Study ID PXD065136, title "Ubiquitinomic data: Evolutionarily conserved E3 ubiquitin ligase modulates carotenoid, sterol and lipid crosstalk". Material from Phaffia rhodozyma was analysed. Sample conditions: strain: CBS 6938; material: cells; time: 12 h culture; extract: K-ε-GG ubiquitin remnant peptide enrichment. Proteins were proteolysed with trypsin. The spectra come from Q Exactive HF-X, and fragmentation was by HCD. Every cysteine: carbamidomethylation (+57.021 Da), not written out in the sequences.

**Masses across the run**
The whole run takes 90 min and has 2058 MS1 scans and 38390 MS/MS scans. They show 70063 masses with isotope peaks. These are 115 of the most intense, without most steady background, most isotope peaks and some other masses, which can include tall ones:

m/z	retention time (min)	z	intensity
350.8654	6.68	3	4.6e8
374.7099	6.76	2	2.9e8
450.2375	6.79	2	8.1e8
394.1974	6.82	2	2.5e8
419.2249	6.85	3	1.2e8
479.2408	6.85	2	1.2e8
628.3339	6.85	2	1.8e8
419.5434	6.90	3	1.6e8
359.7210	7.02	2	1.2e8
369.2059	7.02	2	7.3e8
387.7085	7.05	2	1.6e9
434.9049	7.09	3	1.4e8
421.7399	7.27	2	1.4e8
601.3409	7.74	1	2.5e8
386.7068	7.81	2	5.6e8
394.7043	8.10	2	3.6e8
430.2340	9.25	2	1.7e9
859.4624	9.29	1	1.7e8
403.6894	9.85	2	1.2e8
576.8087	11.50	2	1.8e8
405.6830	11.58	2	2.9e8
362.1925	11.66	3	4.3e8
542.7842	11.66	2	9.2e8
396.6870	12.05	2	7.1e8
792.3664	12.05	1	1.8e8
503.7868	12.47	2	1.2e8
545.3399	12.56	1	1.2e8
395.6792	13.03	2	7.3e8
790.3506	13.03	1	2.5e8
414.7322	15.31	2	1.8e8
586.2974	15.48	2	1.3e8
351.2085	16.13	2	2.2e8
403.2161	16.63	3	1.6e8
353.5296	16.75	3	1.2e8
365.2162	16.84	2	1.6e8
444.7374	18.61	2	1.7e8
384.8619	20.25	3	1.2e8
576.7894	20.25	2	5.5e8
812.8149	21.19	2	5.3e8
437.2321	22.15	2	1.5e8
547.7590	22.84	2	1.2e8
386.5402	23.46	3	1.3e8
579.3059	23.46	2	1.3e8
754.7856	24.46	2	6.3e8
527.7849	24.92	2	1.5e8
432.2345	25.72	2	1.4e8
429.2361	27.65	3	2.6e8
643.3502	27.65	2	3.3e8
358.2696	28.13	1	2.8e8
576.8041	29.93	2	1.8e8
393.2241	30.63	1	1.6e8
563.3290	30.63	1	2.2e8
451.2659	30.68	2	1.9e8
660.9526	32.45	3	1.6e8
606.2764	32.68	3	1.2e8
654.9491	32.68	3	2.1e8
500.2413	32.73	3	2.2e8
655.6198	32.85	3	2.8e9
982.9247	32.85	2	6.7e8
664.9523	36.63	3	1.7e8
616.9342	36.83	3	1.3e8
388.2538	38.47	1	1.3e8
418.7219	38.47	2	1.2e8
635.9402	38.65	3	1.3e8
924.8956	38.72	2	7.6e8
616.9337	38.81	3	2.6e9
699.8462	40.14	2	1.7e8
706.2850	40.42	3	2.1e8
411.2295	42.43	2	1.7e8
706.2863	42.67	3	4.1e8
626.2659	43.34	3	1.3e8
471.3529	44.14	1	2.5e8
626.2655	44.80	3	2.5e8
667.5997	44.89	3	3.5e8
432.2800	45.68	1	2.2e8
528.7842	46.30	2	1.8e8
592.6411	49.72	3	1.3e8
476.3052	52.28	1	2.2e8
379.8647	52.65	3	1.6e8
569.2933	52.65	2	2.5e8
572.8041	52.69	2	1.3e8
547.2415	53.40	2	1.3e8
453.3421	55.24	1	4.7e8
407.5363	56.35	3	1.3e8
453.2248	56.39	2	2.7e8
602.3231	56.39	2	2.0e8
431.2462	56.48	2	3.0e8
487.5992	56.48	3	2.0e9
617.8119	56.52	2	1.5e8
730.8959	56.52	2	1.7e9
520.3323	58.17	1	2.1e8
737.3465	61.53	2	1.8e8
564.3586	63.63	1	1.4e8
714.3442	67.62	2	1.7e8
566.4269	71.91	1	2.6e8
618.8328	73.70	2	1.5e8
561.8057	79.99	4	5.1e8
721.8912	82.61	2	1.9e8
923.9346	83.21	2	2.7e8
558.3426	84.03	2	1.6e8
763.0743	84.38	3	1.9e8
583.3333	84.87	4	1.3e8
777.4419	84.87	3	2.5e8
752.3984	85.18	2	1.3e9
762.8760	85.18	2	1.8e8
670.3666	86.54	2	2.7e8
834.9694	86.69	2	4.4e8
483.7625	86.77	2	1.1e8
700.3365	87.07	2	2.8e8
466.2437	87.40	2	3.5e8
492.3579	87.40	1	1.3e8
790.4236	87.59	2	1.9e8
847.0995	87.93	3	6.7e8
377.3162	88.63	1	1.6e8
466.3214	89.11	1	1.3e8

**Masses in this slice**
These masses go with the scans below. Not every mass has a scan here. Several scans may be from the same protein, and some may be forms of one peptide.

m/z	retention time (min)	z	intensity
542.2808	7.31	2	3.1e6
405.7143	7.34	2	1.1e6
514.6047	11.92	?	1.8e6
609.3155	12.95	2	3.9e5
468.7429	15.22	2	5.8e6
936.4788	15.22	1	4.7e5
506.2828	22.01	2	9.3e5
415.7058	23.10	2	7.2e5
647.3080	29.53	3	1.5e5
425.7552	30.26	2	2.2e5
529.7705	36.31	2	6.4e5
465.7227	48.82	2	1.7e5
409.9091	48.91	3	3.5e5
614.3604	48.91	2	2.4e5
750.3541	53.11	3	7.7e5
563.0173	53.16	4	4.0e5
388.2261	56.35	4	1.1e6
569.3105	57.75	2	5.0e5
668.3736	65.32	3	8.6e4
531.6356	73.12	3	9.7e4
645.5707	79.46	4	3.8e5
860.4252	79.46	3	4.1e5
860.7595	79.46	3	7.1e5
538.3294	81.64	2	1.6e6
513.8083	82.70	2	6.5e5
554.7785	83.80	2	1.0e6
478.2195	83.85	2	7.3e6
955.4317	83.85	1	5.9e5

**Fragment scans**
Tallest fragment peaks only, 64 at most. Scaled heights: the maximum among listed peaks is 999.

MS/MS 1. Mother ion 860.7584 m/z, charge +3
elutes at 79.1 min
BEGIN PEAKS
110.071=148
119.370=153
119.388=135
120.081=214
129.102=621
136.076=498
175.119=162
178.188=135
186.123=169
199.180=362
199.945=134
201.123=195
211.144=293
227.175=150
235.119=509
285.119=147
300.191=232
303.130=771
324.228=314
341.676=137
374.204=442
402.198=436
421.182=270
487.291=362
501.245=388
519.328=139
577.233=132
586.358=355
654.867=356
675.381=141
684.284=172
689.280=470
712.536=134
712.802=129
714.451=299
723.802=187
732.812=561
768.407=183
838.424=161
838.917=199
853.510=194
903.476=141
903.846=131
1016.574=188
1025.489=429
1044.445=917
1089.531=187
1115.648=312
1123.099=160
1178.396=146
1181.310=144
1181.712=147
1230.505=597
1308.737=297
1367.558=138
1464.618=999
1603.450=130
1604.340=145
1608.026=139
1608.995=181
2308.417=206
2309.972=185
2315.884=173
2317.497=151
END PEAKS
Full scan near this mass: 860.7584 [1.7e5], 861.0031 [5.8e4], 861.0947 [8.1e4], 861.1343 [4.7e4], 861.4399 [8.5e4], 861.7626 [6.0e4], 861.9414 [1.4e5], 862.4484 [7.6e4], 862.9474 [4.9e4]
Plausible peptides:
1. TSNVKPLIYVPHGEPEMADYYR selected as M+1 [99%]
Protein: Trehalase (A0A0F7SGX0, Phaffia rhodozyma)
Matched peaks: 110.071 imm(H); 136.076 imm(Y); 175.119 y1; 199.180 internal-LI-CO; 211.144 internal-PL; 227.175 internal-LI; 235.119 internal-PH; 285.119 b3-H2O; 303.130 b3; 324.228 internal-PLI; 374.204 a4; 402.198 b4; 421.182 internal-PHGE; 487.291 internal-PLIY; 501.245 y3; 586.358 internal-PLIYV; 675.381 b12++; 684.284 y11++; 723.802 y12-H2O++; 732.812 y12++; 768.407 b14++; 853.510 b8; 1016.574 b9; 1025.489 y17++; 1044.445 y8; 1089.531 y18++; 1115.648 b10; 1230.505 y10; 1367.558 y11; 1464.618 y12

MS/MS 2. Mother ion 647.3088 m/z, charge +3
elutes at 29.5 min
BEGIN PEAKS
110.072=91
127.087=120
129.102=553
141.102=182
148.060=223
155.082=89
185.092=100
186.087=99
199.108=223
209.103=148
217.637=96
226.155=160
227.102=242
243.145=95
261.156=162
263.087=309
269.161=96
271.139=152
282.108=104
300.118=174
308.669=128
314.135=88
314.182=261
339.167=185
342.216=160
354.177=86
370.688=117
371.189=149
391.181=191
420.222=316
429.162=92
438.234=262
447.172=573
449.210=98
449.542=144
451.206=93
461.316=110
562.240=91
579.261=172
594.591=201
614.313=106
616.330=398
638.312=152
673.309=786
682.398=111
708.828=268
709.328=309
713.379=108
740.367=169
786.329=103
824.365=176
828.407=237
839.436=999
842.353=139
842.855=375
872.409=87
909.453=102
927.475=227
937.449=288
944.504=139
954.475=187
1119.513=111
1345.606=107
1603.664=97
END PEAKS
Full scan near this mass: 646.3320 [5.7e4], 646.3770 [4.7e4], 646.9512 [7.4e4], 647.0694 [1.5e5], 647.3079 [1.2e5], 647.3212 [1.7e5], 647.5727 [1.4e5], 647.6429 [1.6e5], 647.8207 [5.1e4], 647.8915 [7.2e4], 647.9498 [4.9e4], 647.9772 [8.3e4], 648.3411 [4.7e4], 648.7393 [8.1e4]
Plausible peptides:
1. HAGAGGQSTGLK(gg)VTNPSDE [90%]
Protein: 1,3-beta-glucan synthase/callose synthase catalytic subunit (A0A0F7SRW0, Phaffia rhodozyma)
Matched peaks: 110.072 imm(H); 148.060 y1; 209.103 b2; 263.087 y2; 429.162 y4-H2O; 447.172 y4; 451.206 b6; 562.240 b7-NH3; 579.261 b7; 824.365 b10; 909.453 a11; 937.449 b11

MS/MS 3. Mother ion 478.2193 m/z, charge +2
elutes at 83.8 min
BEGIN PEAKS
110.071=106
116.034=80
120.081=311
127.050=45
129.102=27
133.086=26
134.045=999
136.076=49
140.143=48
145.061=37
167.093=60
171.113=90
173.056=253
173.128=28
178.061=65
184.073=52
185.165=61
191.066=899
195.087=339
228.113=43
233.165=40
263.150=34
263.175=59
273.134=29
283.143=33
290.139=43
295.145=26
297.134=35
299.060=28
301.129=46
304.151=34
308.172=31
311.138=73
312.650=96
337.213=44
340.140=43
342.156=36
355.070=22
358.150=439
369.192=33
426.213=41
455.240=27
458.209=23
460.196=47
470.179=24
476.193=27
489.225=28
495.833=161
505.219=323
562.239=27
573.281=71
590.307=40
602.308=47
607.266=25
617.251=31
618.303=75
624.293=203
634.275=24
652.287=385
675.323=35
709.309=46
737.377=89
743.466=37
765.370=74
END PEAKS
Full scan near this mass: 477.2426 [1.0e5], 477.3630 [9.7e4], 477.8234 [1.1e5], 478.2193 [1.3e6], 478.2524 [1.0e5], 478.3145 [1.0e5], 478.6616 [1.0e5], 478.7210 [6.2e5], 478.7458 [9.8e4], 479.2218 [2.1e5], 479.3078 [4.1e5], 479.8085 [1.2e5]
Plausible peptides:
1. GHYFFLGD [99%]
Protein: Translation initiation factor RLI1 (A0A0F7SG42, Phaffia rhodozyma)
Matched peaks: 110.071 imm(H); 116.034 y1-H2O; 120.081 imm(F); 134.045 y1; 136.076 imm(Y); 167.093 a2; 171.113 internal-LG; 173.056 y2-H2O; 191.066 y2; 195.087 b2; 273.134 internal-HY-CO; 283.143 internal-YF-CO; 295.145 internal-FF; 301.129 internal-HY; 304.151 y3; 311.138 internal-YF; 340.140 b3-H2O; 358.150 b3; 458.209 internal-YFF; 505.219 b4; 624.293 a5; 634.275 b5-H2O; 652.287 b5; 737.377 a6; 765.370 b6

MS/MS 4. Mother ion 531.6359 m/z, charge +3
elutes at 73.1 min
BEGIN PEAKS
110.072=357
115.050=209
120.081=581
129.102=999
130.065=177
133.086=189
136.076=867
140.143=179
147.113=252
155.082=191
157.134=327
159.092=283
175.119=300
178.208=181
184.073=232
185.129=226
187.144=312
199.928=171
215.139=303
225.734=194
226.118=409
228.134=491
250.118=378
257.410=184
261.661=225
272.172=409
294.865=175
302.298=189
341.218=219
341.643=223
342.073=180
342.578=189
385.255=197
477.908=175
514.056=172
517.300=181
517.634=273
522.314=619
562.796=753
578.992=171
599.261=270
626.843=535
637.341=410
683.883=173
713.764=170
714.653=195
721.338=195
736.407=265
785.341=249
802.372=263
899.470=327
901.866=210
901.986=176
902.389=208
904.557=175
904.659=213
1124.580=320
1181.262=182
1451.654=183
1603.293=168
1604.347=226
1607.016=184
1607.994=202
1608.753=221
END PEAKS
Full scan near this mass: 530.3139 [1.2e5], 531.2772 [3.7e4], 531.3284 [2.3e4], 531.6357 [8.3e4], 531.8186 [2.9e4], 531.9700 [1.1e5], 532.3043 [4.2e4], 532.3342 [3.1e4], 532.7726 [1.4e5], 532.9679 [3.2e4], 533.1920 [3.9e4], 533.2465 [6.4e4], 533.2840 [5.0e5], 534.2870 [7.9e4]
Plausible peptides:
1. (carb)-ALIKPQYVDHIPR [85%]
Protein: Translation initiation factor RLI1 (A0A0F7SG42, Phaffia rhodozyma)
Matched peaks: 110.072 imm(H); 115.050 b1; 136.076 imm(Y); 175.119 y1; 228.134 b2; 261.661 y4++; 272.172 y2; 341.218 b3; 385.255 y3; 522.314 y4; 562.796 y9++; 626.843 y10++; 637.341 y5; 736.407 y6; 899.470 y7; 1124.580 y9

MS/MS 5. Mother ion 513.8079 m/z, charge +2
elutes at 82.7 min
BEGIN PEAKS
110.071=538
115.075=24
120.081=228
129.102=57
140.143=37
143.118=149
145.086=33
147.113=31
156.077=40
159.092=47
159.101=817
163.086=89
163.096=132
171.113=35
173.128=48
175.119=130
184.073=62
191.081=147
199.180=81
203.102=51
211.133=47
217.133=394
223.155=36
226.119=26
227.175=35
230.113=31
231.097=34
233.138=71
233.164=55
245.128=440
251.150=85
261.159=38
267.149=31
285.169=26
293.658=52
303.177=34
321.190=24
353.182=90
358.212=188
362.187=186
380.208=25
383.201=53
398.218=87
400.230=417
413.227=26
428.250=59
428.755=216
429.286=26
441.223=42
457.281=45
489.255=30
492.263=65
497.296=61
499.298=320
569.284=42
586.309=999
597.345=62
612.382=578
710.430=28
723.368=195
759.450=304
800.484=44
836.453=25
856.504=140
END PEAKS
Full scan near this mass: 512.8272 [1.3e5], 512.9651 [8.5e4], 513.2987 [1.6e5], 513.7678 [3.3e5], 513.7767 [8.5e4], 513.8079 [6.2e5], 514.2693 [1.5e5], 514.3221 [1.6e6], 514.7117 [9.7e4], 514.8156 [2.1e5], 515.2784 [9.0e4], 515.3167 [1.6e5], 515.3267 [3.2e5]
Plausible peptides:
1. GIPFIVPGAR [99%]
Protein: Trehalase (A0A0F7SGX0, Phaffia rhodozyma)
Matched peaks: 120.081 imm(F); 143.118 a2; 171.113 b2; 175.119 y1; 226.119 internal-PGA; 285.169 y3-H2O; 303.177 y3; 358.212 internal-IPF; 383.201 y4-NH3; 400.230 y4; 428.755 y8++; 457.281 internal-PFIV; 499.298 y5; 612.382 y6; 759.450 y7; 856.504 y8

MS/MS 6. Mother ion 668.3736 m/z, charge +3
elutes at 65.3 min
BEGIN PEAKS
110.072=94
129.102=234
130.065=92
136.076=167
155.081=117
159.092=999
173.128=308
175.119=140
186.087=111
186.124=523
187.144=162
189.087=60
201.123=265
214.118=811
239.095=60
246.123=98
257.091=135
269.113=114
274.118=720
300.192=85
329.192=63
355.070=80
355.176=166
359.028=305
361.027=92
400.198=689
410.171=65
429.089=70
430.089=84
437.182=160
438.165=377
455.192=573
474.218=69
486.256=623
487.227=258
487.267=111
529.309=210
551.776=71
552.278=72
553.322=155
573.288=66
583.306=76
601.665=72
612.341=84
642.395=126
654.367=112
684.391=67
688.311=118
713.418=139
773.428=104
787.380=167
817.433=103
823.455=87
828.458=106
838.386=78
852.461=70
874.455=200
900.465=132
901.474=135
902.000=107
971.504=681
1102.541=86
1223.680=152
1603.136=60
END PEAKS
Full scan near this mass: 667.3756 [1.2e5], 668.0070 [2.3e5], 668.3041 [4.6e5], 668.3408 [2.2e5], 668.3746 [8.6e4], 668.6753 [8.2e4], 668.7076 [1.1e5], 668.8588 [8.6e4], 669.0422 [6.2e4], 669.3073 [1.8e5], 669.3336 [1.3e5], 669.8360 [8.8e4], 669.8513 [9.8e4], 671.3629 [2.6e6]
Plausible peptides:
1. SIVASHGKPGAGLDALSLPGR [99%]
Protein: BRO domain-containing protein 1 (A0A0F7SF77, Phaffia rhodozyma)
Matched peaks: 110.072 imm(H); 173.128 a2; 175.119 y1; 201.123 b2; 300.192 b3; 329.192 y3; 529.309 y5; 601.665 y19+++; 612.341 y13++; 642.395 y6; 773.428 y16++; 828.458 y8; 852.461 y18++; 902.000 y19++; 1223.680 y13
Another precursor seems to contribute: SEKEVDVLMPGYTHLQR (3+, m/z 668.01): 474.218 b4; 553.322 y4; 573.288 b5; 654.367 y5; 688.311 b6; 787.380 b7; 817.433 y6; 874.455 y7; 900.465 b8; 971.504 y8; 1102.541 y9

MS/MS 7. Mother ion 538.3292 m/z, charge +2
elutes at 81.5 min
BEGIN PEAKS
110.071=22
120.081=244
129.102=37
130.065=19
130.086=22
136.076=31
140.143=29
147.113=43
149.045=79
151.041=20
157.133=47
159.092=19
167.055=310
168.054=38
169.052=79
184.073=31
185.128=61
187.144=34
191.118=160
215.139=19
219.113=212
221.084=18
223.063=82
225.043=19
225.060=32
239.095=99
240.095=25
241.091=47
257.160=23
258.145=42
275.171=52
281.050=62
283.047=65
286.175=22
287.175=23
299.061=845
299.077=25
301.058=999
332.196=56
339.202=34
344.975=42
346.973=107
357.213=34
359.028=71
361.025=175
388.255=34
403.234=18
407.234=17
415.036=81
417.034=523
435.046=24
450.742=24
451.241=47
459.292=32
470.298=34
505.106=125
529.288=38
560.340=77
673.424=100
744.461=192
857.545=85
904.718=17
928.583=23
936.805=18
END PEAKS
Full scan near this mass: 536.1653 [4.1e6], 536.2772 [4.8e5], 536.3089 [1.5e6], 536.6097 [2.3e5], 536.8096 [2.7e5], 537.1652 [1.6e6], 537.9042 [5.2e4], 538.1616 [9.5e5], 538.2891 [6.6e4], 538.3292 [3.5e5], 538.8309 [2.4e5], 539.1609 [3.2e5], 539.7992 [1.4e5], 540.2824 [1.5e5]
Plausible peptides:
1. FAIALTAIQK [99%]
Protein: Translation initiation factor RLI1 (A0A0F7SG42, Phaffia rhodozyma)
Matched peaks: 120.081 imm(F); 129.102 y1-H2O; 130.086 y1-NH3; 147.113 y1; 191.118 a2; 219.113 b2; 257.160 y2-H2O; 258.145 y2-NH3; 275.171 y2; 286.175 internal-ALT; 332.196 b3; 357.213 internal-ALTA; 388.255 y3; 403.234 b4; 459.292 y4; 560.340 y5; 673.424 y6; 744.461 y7; 857.545 y8; 928.583 y9

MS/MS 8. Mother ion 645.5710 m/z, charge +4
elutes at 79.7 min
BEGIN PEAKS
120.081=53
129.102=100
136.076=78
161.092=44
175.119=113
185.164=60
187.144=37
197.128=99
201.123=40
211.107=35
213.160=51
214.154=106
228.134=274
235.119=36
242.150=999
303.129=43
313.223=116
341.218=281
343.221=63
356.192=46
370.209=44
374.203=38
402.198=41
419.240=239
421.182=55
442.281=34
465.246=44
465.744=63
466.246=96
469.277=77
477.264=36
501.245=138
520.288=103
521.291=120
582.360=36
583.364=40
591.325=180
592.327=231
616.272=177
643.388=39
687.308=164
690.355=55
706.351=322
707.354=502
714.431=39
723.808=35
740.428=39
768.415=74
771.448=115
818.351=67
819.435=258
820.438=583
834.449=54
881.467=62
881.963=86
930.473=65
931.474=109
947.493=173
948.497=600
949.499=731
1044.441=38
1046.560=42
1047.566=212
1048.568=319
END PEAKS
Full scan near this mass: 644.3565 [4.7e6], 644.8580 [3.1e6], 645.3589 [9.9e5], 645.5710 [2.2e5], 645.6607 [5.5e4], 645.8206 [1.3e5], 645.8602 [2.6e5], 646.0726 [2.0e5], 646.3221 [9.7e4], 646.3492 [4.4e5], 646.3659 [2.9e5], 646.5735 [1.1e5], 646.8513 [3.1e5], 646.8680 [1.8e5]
Plausible peptides:
1. TSNVKPLIYVPHGEPEMADYYR [90%]
Protein: Trehalase (A0A0F7SGX0, Phaffia rhodozyma)
Matched peaks: 136.076 imm(Y); 161.092 a2; 175.119 y1; 303.129 b3; 374.203 a4; 402.198 b4; 501.245 y3; 616.272 y4; 687.308 y5; 723.808 y12-H2O++; 740.428 b7; 768.415 b14++; 818.351 y6; 881.467 b16++; 881.963 b16++ isotope; 1044.441 y8
Another precursor seems to contribute: GAIVQIDATPFR (2+, m/z 644.36): 242.150 b3; 341.218 b4; 419.240 y3; 469.277 b5; 520.288 y4; 582.360 b6; 591.325 y5; 706.351 y6; 819.435 y7; 947.493 y8; 1046.560 y9

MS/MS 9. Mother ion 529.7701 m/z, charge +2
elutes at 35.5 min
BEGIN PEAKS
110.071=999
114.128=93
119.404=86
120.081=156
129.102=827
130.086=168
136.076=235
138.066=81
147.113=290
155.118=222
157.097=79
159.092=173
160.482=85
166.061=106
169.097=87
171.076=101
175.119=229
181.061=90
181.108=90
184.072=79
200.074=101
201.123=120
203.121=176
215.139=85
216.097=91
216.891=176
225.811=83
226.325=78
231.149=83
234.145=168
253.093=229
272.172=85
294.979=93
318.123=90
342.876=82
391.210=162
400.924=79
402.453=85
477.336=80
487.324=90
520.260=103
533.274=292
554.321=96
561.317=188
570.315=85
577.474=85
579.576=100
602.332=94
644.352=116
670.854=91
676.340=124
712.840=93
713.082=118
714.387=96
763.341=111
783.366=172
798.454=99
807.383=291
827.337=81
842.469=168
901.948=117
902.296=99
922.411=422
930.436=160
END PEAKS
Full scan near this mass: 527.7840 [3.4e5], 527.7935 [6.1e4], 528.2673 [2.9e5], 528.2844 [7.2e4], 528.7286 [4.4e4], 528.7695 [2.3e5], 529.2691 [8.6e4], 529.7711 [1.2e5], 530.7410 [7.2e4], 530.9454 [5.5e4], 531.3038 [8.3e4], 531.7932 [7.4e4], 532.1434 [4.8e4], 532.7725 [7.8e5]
Plausible peptides:
1. KFSYPAMSK [99%]
Protein: Translation initiation factor RLI1 (A0A0F7SG42, Phaffia rhodozyma)
Matched peaks: 120.081 imm(F); 129.102 y1-H2O; 130.086 y1-NH3; 136.076 imm(Y); 147.113 y1; 234.145 y2; 533.274 y5; 676.340 b6-H2O; 783.366 y7; 807.383 b7-H2O; 930.436 y8

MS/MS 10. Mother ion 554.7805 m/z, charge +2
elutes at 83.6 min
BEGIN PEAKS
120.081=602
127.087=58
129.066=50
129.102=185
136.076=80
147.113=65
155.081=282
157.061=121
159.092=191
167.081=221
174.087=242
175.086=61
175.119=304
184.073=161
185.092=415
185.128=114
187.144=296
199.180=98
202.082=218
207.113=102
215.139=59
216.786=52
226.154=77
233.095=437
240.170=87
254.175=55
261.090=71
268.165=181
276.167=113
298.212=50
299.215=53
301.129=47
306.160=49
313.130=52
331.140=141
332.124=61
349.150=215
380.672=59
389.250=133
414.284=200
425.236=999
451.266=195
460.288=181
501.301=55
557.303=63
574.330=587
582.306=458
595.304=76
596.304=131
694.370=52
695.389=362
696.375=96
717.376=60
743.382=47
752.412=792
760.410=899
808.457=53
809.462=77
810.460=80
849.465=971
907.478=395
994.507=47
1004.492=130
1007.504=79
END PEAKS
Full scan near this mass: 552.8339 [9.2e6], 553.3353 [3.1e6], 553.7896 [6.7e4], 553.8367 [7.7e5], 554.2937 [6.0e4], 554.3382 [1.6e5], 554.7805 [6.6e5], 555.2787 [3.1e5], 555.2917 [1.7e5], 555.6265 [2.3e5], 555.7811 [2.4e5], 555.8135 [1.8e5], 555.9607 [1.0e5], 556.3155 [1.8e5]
Plausible peptides:
1. NSFWNALTR [99%]
Protein: Trehalase (A0A0F7SGX0, Phaffia rhodozyma)
Matched peaks: 120.081 imm(F); 159.092 imm(W); 174.087 a2; 175.119 y1; 184.073 b2-H2O; 202.082 b2; 276.167 y2; 331.140 b3-H2O; 332.124 b3-NH3; 349.150 b3; 389.250 y3; 460.288 y4; 557.303 y5-NH3; 574.330 y5; 743.382 y6-NH3; 760.410 y6; 907.478 y7; 994.507 y8

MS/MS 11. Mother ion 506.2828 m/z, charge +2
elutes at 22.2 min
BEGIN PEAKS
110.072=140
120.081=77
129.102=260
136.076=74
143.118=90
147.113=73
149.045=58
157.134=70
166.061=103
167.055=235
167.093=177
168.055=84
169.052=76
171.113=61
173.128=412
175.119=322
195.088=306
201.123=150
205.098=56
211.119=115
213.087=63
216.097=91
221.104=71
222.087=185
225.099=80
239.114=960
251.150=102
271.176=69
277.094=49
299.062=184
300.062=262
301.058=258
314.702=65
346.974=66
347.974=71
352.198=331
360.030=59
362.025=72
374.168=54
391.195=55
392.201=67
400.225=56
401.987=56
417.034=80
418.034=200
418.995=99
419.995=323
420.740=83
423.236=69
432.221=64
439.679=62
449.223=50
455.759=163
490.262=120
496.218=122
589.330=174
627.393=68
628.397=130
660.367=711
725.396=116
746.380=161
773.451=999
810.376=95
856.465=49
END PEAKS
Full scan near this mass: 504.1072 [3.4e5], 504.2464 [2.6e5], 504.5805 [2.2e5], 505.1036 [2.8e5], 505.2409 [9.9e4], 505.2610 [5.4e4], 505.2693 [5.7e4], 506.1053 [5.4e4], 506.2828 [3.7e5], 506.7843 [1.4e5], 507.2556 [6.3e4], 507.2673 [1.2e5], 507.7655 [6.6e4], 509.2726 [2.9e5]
Plausible peptides:
1. THLAVVSER [99%]
Protein: BRO domain-containing protein 1 (A0A0F7SF77, Phaffia rhodozyma)
Matched peaks: 110.072 imm(H); 143.118 internal-AV-CO; 171.113 internal-AV; 175.119 y1; 211.119 a2; 221.104 b2-H2O; 239.114 b2; 251.150 internal-HL; 352.198 b3; 374.168 y3-NH3; 391.195 y3; 423.236 b4; 455.759 y8++; 490.262 y4; 589.330 y5; 660.367 y6; 773.451 y7

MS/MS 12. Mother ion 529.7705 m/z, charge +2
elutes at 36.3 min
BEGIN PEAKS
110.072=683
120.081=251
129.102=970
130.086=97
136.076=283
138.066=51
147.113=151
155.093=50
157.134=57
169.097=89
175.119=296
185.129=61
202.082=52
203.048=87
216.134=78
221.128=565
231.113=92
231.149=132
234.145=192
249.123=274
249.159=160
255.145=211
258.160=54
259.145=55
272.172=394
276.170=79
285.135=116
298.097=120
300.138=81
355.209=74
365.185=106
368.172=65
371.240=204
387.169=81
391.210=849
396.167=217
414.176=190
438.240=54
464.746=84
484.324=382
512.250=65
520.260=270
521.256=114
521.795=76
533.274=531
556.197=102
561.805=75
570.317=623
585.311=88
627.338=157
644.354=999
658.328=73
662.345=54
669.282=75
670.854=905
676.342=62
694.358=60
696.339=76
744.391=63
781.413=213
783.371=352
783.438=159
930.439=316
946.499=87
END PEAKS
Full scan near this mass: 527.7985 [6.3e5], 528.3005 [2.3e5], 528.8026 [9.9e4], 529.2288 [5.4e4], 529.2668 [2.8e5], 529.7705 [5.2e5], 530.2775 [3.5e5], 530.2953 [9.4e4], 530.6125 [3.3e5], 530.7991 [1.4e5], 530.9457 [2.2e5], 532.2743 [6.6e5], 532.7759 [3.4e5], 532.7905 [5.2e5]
Same precursor as scan 9. Shared peaks include that scan's y1, y2, y5, y7 and y8.
Plausible peptides:
1. KFSYPAMSK [99%]
Protein: Translation initiation factor RLI1 (A0A0F7SG42, Phaffia rhodozyma)
Matched peaks: 120.081 imm(F); 129.102 y1-H2O; 130.086 y1-NH3; 136.076 imm(Y); 147.113 y1; 216.134 y2-H2O; 234.145 y2; 258.160 b2-H2O; 259.145 b2-NH3; 276.170 b2; 300.138 internal-PAM; 365.185 y3; 387.169 internal-PAMS; 521.256 p-NH3++; 533.274 y5; 676.342 b6-H2O; 694.358 b6; 696.339 y6; 783.371 y7; 930.439 y8

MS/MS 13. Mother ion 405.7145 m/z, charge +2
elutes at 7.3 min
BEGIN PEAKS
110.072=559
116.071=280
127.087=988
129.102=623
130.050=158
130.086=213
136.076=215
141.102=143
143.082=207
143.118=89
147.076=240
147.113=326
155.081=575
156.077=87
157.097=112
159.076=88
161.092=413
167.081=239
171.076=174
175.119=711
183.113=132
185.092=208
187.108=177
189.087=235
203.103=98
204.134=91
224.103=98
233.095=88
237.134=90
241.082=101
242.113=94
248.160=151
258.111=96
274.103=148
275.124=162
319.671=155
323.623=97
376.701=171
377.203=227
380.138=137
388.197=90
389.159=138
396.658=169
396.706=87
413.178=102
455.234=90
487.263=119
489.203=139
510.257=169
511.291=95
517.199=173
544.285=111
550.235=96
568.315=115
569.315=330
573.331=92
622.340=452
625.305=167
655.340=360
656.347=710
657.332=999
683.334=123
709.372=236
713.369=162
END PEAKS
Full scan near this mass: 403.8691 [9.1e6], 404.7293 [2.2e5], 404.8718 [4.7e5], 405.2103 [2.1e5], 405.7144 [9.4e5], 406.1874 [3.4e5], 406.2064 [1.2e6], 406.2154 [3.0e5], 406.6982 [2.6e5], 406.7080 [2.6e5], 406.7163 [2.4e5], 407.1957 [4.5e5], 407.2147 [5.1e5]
Plausible peptides:
1. TSSSSLTK [65%]
Protein: Exosome complex protein (A0A0F7SW44, Phaffia rhodozyma), if the peptide is right
Matched peaks: 129.102 y1-H2O; 130.086 y1-NH3; 147.113 y1; 161.092 a2; 171.076 b2-H2O; 189.087 b2; 248.160 y2; 258.111 b3-H2O; 396.706 p-H2O++; 622.340 y6; 709.372 y7

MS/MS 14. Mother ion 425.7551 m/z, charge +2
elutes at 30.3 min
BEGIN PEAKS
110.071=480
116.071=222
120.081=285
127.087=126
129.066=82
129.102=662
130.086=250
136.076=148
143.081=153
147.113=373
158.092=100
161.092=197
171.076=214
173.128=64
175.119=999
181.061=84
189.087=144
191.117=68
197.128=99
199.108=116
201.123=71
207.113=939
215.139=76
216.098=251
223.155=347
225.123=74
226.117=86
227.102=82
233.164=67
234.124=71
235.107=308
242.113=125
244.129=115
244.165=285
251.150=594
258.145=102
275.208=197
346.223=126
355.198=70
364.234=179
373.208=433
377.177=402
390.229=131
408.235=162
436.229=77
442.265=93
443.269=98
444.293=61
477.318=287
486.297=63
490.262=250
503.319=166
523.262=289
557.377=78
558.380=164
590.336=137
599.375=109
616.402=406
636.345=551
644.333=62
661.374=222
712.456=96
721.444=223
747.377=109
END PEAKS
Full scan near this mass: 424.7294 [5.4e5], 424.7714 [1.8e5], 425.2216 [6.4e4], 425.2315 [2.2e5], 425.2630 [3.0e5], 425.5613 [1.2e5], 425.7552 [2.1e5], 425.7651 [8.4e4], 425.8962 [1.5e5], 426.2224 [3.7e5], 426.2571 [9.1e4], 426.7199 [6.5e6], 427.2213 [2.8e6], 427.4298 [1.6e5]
Plausible peptides:
1. SFLIDKK [98%]
Protein: GTP-binding protein (A0A0F7SVF2, Phaffia rhodozyma)
Matched peaks: 120.081 imm(F); 129.102 y1-H2O; 130.086 y1-NH3; 147.113 y1; 207.113 a2; 235.107 b2; 275.208 y2; 373.208 y3-NH3; 443.269 b4-H2O; 486.297 y4-NH3; 503.319 y4; 599.375 y5-NH3; 616.402 y5

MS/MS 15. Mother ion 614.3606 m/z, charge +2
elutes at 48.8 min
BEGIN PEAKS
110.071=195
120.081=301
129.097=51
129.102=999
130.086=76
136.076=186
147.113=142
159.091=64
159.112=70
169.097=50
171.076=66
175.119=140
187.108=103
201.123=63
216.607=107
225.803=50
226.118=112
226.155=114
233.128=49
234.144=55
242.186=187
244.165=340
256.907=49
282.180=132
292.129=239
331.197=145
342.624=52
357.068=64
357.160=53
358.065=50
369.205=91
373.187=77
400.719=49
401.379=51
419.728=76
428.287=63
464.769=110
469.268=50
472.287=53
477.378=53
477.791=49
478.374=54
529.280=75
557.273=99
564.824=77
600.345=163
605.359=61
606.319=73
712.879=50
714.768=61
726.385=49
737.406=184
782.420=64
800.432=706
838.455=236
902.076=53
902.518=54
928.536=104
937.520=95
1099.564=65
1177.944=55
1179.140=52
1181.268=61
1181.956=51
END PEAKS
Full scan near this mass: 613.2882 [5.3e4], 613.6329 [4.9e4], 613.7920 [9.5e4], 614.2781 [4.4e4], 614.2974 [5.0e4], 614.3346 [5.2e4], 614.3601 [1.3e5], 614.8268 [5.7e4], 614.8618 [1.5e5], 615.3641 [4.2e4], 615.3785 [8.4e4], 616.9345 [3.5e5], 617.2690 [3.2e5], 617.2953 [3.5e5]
Plausible peptides:
1. VSLKPQMLSPK [99%]
Protein: Translation initiation factor RLI1 (A0A0F7SG42, Phaffia rhodozyma)
Matched peaks: 129.102 y1-H2O; 130.086 y1-NH3; 147.113 y1; 159.112 a2; 169.097 b2-H2O; 187.108 b2; 226.155 y2-H2O; 244.165 y2; 282.180 b3-H2O; 331.197 y3; 357.160 internal-PQM; 400.719 y7++; 428.287 b4; 464.769 y8++; 557.273 internal-PQMLS; 564.824 y10++; 605.359 p-H2O++; 782.420 y7-H2O; 800.432 y7; 928.536 y8

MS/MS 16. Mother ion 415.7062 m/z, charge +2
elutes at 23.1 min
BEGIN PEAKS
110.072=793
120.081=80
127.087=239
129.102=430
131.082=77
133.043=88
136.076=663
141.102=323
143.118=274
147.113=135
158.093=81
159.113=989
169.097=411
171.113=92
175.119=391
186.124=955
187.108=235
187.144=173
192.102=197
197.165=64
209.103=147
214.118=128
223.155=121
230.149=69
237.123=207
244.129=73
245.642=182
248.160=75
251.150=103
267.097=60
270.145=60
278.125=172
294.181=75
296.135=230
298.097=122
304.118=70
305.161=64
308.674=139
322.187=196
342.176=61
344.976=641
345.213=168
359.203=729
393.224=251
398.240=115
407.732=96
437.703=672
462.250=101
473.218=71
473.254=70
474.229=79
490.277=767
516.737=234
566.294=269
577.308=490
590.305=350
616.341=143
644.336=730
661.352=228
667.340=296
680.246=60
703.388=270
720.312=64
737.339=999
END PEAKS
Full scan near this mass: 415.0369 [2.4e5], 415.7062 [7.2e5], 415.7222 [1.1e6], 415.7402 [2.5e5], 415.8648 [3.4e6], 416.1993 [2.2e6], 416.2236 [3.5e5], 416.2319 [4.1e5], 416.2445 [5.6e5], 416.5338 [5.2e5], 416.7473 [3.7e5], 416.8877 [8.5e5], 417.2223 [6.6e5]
Plausible peptides:
1. YTANSFK [90%]
Protein: Translation initiation factor RLI1 (A0A0F7SG42, Phaffia rhodozyma)
Matched peaks: 120.081 imm(F); 129.102 y1-H2O; 136.076 imm(Y); 147.113 y1; 237.123 a2; 294.181 y2; 566.294 y5; 667.340 y6
Another precursor seems to contribute: NVSAHCSPAFR (3+, m/z 415.86): 175.119 y1; 214.118 b2; 322.187 y2; 393.224 y3; 490.277 y4; 577.308 y5; 737.339 y6

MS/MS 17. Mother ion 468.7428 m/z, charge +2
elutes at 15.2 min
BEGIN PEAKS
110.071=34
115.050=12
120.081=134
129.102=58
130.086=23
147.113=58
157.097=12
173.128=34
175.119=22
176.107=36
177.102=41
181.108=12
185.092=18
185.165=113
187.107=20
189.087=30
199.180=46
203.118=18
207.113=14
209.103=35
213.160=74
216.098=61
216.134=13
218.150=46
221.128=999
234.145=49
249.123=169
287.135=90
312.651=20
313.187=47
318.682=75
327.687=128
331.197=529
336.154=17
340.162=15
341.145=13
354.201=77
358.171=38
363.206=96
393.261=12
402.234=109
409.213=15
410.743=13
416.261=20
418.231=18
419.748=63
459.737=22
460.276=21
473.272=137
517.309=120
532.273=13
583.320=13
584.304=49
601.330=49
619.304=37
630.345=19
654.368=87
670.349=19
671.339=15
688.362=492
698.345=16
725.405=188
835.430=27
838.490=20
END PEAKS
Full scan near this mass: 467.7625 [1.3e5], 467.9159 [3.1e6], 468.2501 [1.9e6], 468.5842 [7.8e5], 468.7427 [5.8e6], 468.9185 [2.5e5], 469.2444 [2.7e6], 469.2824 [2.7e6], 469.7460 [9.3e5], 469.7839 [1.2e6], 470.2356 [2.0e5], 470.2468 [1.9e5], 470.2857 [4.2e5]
Plausible peptides:
1. TFSQAAPSK [99%]
Protein: Trehalase (A0A0F7SGX0, Phaffia rhodozyma)
Matched peaks: 120.081 imm(F); 129.102 y1-H2O; 130.086 y1-NH3; 147.113 y1; 157.097 internal-PS-CO; 185.092 internal-PS; 216.098 internal-SQ; 216.134 y2-H2O; 221.128 a2; 234.145 y2; 249.123 b2; 287.135 internal-SQA; 313.187 y3-H2O; 331.197 y3; 336.154 b3; 358.171 internal-SQAA; 402.234 y4; 409.213 y8-H2O++; 459.737 p-H2O++; 473.272 y5; 583.320 y6-H2O; 584.304 y6-NH3; 601.330 y6; 670.349 y7-H2O; 671.339 y7-NH3; 688.362 y7; 835.430 y8
Another precursor seems to contribute: VLAHTQIR (2+, m/z 469.28): 175.119 y1; 213.160 b2; 416.261 y3; 517.309 y4; 654.368 y5; 725.405 y6; 838.490 y7

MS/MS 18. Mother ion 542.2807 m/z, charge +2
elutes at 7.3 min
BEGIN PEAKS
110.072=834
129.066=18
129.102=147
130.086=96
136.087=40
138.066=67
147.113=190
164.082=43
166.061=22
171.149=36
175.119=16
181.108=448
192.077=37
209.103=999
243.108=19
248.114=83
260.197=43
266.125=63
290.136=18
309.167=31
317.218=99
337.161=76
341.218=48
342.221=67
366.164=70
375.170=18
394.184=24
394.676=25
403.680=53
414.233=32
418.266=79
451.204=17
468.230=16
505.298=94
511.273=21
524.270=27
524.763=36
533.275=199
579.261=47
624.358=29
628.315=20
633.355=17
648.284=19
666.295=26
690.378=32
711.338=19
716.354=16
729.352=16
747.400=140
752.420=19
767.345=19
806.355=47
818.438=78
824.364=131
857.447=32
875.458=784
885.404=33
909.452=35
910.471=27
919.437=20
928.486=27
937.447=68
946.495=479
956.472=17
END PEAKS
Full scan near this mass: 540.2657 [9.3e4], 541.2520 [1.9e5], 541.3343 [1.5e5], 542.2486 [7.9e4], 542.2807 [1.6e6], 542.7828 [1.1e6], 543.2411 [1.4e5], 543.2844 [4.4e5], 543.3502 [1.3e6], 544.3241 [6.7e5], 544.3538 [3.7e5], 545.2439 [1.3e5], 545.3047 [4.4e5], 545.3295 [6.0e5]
Relative to scan 2, this peptide measures about 856.36 Da lighter. The peaks in common include that scan's b2, b6, b7, b10 and b11.
Plausible peptides:
1. HAGAGGQSTGLK [99%]
Protein: 1,3-beta-glucan synthase/callose synthase catalytic subunit (A0A0F7SRW0, Phaffia rhodozyma)
Matched peaks: 110.072 imm(H); 129.066 internal-AG; 129.102 y1-H2O; 130.086 y1-NH3; 147.113 y1; 181.108 a2; 209.103 b2; 243.108 internal-GGQ; 248.114 b3-H2O; 260.197 y2; 266.125 b3; 290.136 b7++; 309.167 a4; 317.218 y3; 337.161 b4; 375.170 b9-H2O++; 394.184 b5; 403.680 b10-H2O++; 418.266 y4; 451.204 b6; 505.298 y5; 533.275 p-H2O++; 579.261 b7; 633.355 y6; 648.284 b8-H2O; 666.295 b8; 690.378 y7; 747.400 y8; 767.345 b9; 806.355 b10-H2O; 818.438 y9; 824.364 b10; 857.447 y10-H2O; 875.458 y10; 909.452 a11; 919.437 b11-H2O; 928.486 y11-H2O; 937.447 b11; 946.495 y11

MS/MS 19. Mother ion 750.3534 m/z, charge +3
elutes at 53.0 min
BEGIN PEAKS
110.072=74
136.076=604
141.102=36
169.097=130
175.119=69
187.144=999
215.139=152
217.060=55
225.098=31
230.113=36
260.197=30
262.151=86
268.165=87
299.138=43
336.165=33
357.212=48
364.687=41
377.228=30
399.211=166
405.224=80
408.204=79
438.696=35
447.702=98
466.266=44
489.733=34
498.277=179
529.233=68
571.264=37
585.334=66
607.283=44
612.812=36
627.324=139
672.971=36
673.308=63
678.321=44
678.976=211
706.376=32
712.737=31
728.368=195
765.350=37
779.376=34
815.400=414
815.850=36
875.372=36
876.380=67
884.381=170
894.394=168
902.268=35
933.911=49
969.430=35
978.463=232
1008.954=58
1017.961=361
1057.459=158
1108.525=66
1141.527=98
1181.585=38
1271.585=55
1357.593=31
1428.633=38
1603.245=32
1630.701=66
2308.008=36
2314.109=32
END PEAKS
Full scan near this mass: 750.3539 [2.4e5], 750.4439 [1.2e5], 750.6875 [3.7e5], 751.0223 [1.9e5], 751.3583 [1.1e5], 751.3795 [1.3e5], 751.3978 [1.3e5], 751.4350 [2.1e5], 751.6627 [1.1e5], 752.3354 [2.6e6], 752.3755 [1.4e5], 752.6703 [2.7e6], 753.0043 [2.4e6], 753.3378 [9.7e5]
Plausible peptides:
1. TIPAVHSDASEYYSTEVHSR [99%]
Protein: Trehalase (A0A0F7SGX0, Phaffia rhodozyma)
Matched peaks: 110.072 imm(H); 136.076 imm(Y); 141.102 internal-PA-CO; 169.097 internal-PA; 175.119 y1; 187.144 a2; 215.139 b2; 225.098 internal-HS; 262.151 y2; 268.165 internal-PAV; 364.687 y6++; 399.211 y3; 405.224 internal-PAVH; 408.204 y7++; 489.733 y8++; 498.277 y4; 571.264 y9++; 607.283 internal-PAVHSD; 627.324 y5; 678.976 y18+++; 728.368 y6; 815.400 y7; 815.850 y14++; 875.372 y15-H2O++; 876.380 b16++; 884.381 y15++; 933.911 y16++; 969.430 y17++; 978.463 y8; 1008.954 y18-H2O++; 1017.961 y18++; 1108.525 b11; 1141.527 y9; 1271.585 b12; 1357.593 y11; 1428.633 y12; 1630.701 y14

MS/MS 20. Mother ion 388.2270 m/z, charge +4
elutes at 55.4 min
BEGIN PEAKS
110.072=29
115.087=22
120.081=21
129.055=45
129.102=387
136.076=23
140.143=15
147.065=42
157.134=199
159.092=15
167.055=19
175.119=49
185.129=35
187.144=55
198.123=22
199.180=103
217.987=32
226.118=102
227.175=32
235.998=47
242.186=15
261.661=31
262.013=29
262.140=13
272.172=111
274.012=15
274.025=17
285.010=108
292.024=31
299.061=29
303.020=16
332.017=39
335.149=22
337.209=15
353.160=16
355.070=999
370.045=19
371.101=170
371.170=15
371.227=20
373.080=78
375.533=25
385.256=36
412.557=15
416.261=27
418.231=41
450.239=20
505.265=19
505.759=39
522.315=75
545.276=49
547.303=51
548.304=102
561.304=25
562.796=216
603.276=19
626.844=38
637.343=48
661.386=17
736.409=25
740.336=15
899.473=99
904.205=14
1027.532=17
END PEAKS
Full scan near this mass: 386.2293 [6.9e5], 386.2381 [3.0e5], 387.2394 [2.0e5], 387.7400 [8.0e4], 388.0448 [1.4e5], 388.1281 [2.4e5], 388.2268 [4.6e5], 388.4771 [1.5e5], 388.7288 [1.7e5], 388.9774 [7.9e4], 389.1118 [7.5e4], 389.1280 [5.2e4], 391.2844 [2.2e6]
Against scan 4, the neutral mass is about 43.01 Da lighter. Recurring here: that scan's y3, y4, y4++, y5, y6, y7, y9++ and y10++. Shifted by that mass: scan 4's b2 to 185.129.
Plausible peptides:
1. ALIKPQYVDHIPR [99%]
Protein: Translation initiation factor RLI1 (A0A0F7SG42, Phaffia rhodozyma)
Matched peaks: 110.072 imm(H); 136.076 imm(Y); 157.134 a2; 175.119 y1; 185.129 b2; 261.661 y4++; 272.172 y2; 375.533 y9+++; 385.256 y3; 418.231 y10+++; 450.239 y7++; 505.265 y8-H2O++; 505.759 y8-NH3++; 522.315 y4; 562.796 y9++; 603.276 internal-PQYVD; 626.844 y10++; 637.343 y5; 736.409 y6; 740.336 internal-PQYVDH; 899.473 y7; 1027.532 y8

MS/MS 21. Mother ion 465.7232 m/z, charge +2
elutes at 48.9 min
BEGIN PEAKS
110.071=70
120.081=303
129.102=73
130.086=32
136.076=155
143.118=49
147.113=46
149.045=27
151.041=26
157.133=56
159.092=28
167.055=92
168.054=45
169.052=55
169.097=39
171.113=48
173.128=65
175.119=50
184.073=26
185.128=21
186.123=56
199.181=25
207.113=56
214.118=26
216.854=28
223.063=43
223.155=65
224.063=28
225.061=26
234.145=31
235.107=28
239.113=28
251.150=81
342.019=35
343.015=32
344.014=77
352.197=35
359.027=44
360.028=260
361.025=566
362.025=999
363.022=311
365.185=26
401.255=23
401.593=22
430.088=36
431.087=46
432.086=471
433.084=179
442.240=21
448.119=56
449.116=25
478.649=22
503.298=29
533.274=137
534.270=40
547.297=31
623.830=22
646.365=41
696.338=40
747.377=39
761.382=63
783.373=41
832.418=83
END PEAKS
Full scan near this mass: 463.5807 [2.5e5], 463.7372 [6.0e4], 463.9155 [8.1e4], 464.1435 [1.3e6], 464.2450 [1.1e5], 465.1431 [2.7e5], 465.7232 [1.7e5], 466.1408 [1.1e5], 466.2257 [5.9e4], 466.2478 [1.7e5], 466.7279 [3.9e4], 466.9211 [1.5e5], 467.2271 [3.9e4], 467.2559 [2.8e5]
Relative to scan 9, this peptide measures about 128.09 Da lighter. Shared peaks include that scan's y1, y2, y5 and y7.
Plausible peptides:
1. FSYPAMSK [99%]
Protein: Translation initiation factor RLI1 (A0A0F7SG42, Phaffia rhodozyma)
Matched peaks: 120.081 imm(F); 129.102 y1-H2O; 130.086 y1-NH3; 136.076 imm(Y); 147.113 y1; 207.113 a2; 234.145 y2; 235.107 b2; 365.185 y3; 533.274 y5; 696.338 y6; 783.373 y7

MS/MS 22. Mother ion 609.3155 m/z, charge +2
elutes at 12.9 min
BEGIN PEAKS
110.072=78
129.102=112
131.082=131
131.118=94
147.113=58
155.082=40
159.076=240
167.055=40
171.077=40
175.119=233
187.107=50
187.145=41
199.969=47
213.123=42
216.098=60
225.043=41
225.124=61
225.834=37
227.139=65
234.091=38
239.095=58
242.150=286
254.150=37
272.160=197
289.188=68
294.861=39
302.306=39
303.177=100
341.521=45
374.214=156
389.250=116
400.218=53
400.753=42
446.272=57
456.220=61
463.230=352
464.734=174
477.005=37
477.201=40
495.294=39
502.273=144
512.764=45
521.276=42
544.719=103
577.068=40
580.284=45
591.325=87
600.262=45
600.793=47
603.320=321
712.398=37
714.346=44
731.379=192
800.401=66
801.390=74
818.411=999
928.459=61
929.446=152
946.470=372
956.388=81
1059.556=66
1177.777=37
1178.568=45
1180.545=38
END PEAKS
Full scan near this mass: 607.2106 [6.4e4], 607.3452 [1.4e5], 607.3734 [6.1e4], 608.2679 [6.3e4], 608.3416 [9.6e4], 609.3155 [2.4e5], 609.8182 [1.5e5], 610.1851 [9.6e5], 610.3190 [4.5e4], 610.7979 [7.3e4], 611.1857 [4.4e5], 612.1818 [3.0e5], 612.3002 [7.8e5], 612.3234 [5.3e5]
Plausible peptides:
1. SALQSQTQAQR [99%]
Protein: Exosome complex protein (A0A0F7SW44, Phaffia rhodozyma)
Matched peaks: 131.082 a2; 159.076 b2; 175.119 y1; 216.098 internal-QS; 242.150 internal-LQ; 254.150 b3-H2O; 272.160 b3; 303.177 y2; 374.214 y3; 400.218 b4; 464.734 y8-H2O++; 502.273 y4; 521.276 y9-H2O++; 603.320 y5; 714.346 y6-NH3; 731.379 y6; 800.401 y7-H2O; 801.390 y7-NH3; 818.411 y7; 928.459 y8-H2O; 929.446 y8-NH3; 946.470 y8; 1059.556 y9

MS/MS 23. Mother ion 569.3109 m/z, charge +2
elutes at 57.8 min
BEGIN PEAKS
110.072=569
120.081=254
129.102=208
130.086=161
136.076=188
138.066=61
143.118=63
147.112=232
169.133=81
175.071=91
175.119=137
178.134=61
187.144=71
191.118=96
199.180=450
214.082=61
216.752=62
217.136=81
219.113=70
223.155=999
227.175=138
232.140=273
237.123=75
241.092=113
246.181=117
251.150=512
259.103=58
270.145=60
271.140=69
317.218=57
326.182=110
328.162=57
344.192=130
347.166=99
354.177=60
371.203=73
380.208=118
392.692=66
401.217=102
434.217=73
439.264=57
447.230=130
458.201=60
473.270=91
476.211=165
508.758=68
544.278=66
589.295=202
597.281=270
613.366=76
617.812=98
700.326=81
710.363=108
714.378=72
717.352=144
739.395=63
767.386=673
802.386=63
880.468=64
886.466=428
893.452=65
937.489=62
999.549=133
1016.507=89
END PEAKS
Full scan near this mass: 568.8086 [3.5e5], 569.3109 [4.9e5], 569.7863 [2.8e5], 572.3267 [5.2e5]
Plausible peptides:
1. HIFSFSTAVK selected as M+1 [99%]
Protein: Uncharacterized conserved protein (A0A0F7SLT3, Phaffia rhodozyma)
Matched peaks: 110.072 imm(H); 120.081 imm(F); 129.102 y1-H2O; 130.086 y1-NH3; 147.112 y1; 223.155 a2; 246.181 y2; 251.150 b2; 317.218 y3; 380.208 b3-H2O; 739.395 y7; 802.386 b7-H2O; 886.466 y8; 999.549 y9

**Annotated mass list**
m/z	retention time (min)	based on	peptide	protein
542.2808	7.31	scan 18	HAGAGGQSTGLK	1,3-beta-glucan synthase/callose synthase catalytic subunit (A0A0F7SRW0)
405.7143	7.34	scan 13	TSSSSLTK (uncertain)	Exosome complex protein (A0A0F7SW44), if the peptide is right
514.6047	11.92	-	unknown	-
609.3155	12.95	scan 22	SALQSQTQAQR	Exosome complex protein (A0A0F7SW44)
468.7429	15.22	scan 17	TFSQAAPSK	Trehalase (A0A0F7SGX0)
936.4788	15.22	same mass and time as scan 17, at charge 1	TFSQAAPSK	Trehalase (A0A0F7SGX0)
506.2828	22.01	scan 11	THLAVVSER	BRO domain-containing protein 1 (A0A0F7SF77)
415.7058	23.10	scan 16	YTANSFK	Translation initiation factor RLI1 (A0A0F7SG42)
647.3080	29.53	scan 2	HAGAGGQSTGLK(gg)VTNPSDE	1,3-beta-glucan synthase/callose synthase catalytic subunit (A0A0F7SRW0)
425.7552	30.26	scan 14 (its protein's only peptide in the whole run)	SFLIDKK	GTP-binding protein (A0A0F7SVF2) (rests on one peptide)
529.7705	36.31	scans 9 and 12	KFSYPAMSK	Translation initiation factor RLI1 (A0A0F7SG42)
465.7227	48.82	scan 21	FSYPAMSK	Translation initiation factor RLI1 (A0A0F7SG42)
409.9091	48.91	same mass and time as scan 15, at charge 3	VSLKPQMLSPK	Translation initiation factor RLI1 (A0A0F7SG42)
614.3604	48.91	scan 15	VSLKPQMLSPK	Translation initiation factor RLI1 (A0A0F7SG42)
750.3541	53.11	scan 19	TIPAVHSDASEYYSTEVHSR	Trehalase (A0A0F7SGX0)
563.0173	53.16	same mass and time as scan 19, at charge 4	TIPAVHSDASEYYSTEVHSR	Trehalase (A0A0F7SGX0)
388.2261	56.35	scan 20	ALIKPQYVDHIPR	Translation initiation factor RLI1 (A0A0F7SG42)
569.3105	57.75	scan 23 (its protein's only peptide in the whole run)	HIFSFSTAVK selected as M+1	Uncharacterized conserved protein (A0A0F7SLT3) (rests on one peptide)
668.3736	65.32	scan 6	SIVASHGKPGAGLDALSLPGR	BRO domain-containing protein 1 (A0A0F7SF77)
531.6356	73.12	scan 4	(carb)-ALIKPQYVDHIPR	Translation initiation factor RLI1 (A0A0F7SG42)
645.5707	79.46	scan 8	TSNVKPLIYVPHGEPEMADYYR	Trehalase (A0A0F7SGX0)
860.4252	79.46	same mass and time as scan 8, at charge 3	TSNVKPLIYVPHGEPEMADYYR	Trehalase (A0A0F7SGX0)
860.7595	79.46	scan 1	TSNVKPLIYVPHGEPEMADYYR selected as M+1	Trehalase (A0A0F7SGX0)
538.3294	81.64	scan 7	FAIALTAIQK	Translation initiation factor RLI1 (A0A0F7SG42)
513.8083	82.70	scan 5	GIPFIVPGAR	Trehalase (A0A0F7SGX0)
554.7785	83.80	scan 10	NSFWNALTR	Trehalase (A0A0F7SGX0)
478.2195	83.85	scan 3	GHYFFLGD	Translation initiation factor RLI1 (A0A0F7SG42)
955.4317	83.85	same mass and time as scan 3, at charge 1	GHYFFLGD	Translation initiation factor RLI1 (A0A0F7SG42)

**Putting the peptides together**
- Scans 1, 5, 8, 10, 17 and 19: 5 peptides of Trehalase (A0A0F7SGX0, Phaffia rhodozyma). These scans cover residues 82-101, 104-112, 235-243, 261-282 and 337-346 of its 840 residues.
- Scans 2 and 18: 2 peptides of 1,3-beta-glucan synthase/callose synthase catalytic subunit (A0A0F7SRW0, Phaffia rhodozyma). These scans cover residues 556-574 of its 574 residues.
- Scans 3, 4, 7, 9, 12, 15, 16, 20 and 21: 7 peptides of Translation initiation factor RLI1 (A0A0F7SG42, Phaffia rhodozyma). These scans cover residues 87-93, 166-178, 227-236, 349-357, 411-421 and 594-601 of its 601 residues.
- Scans 6 and 11: 2 peptides of BRO domain-containing protein 1 (A0A0F7SF77, Phaffia rhodozyma). These scans cover residues 316-324 and 433-453 of its 1054 residues.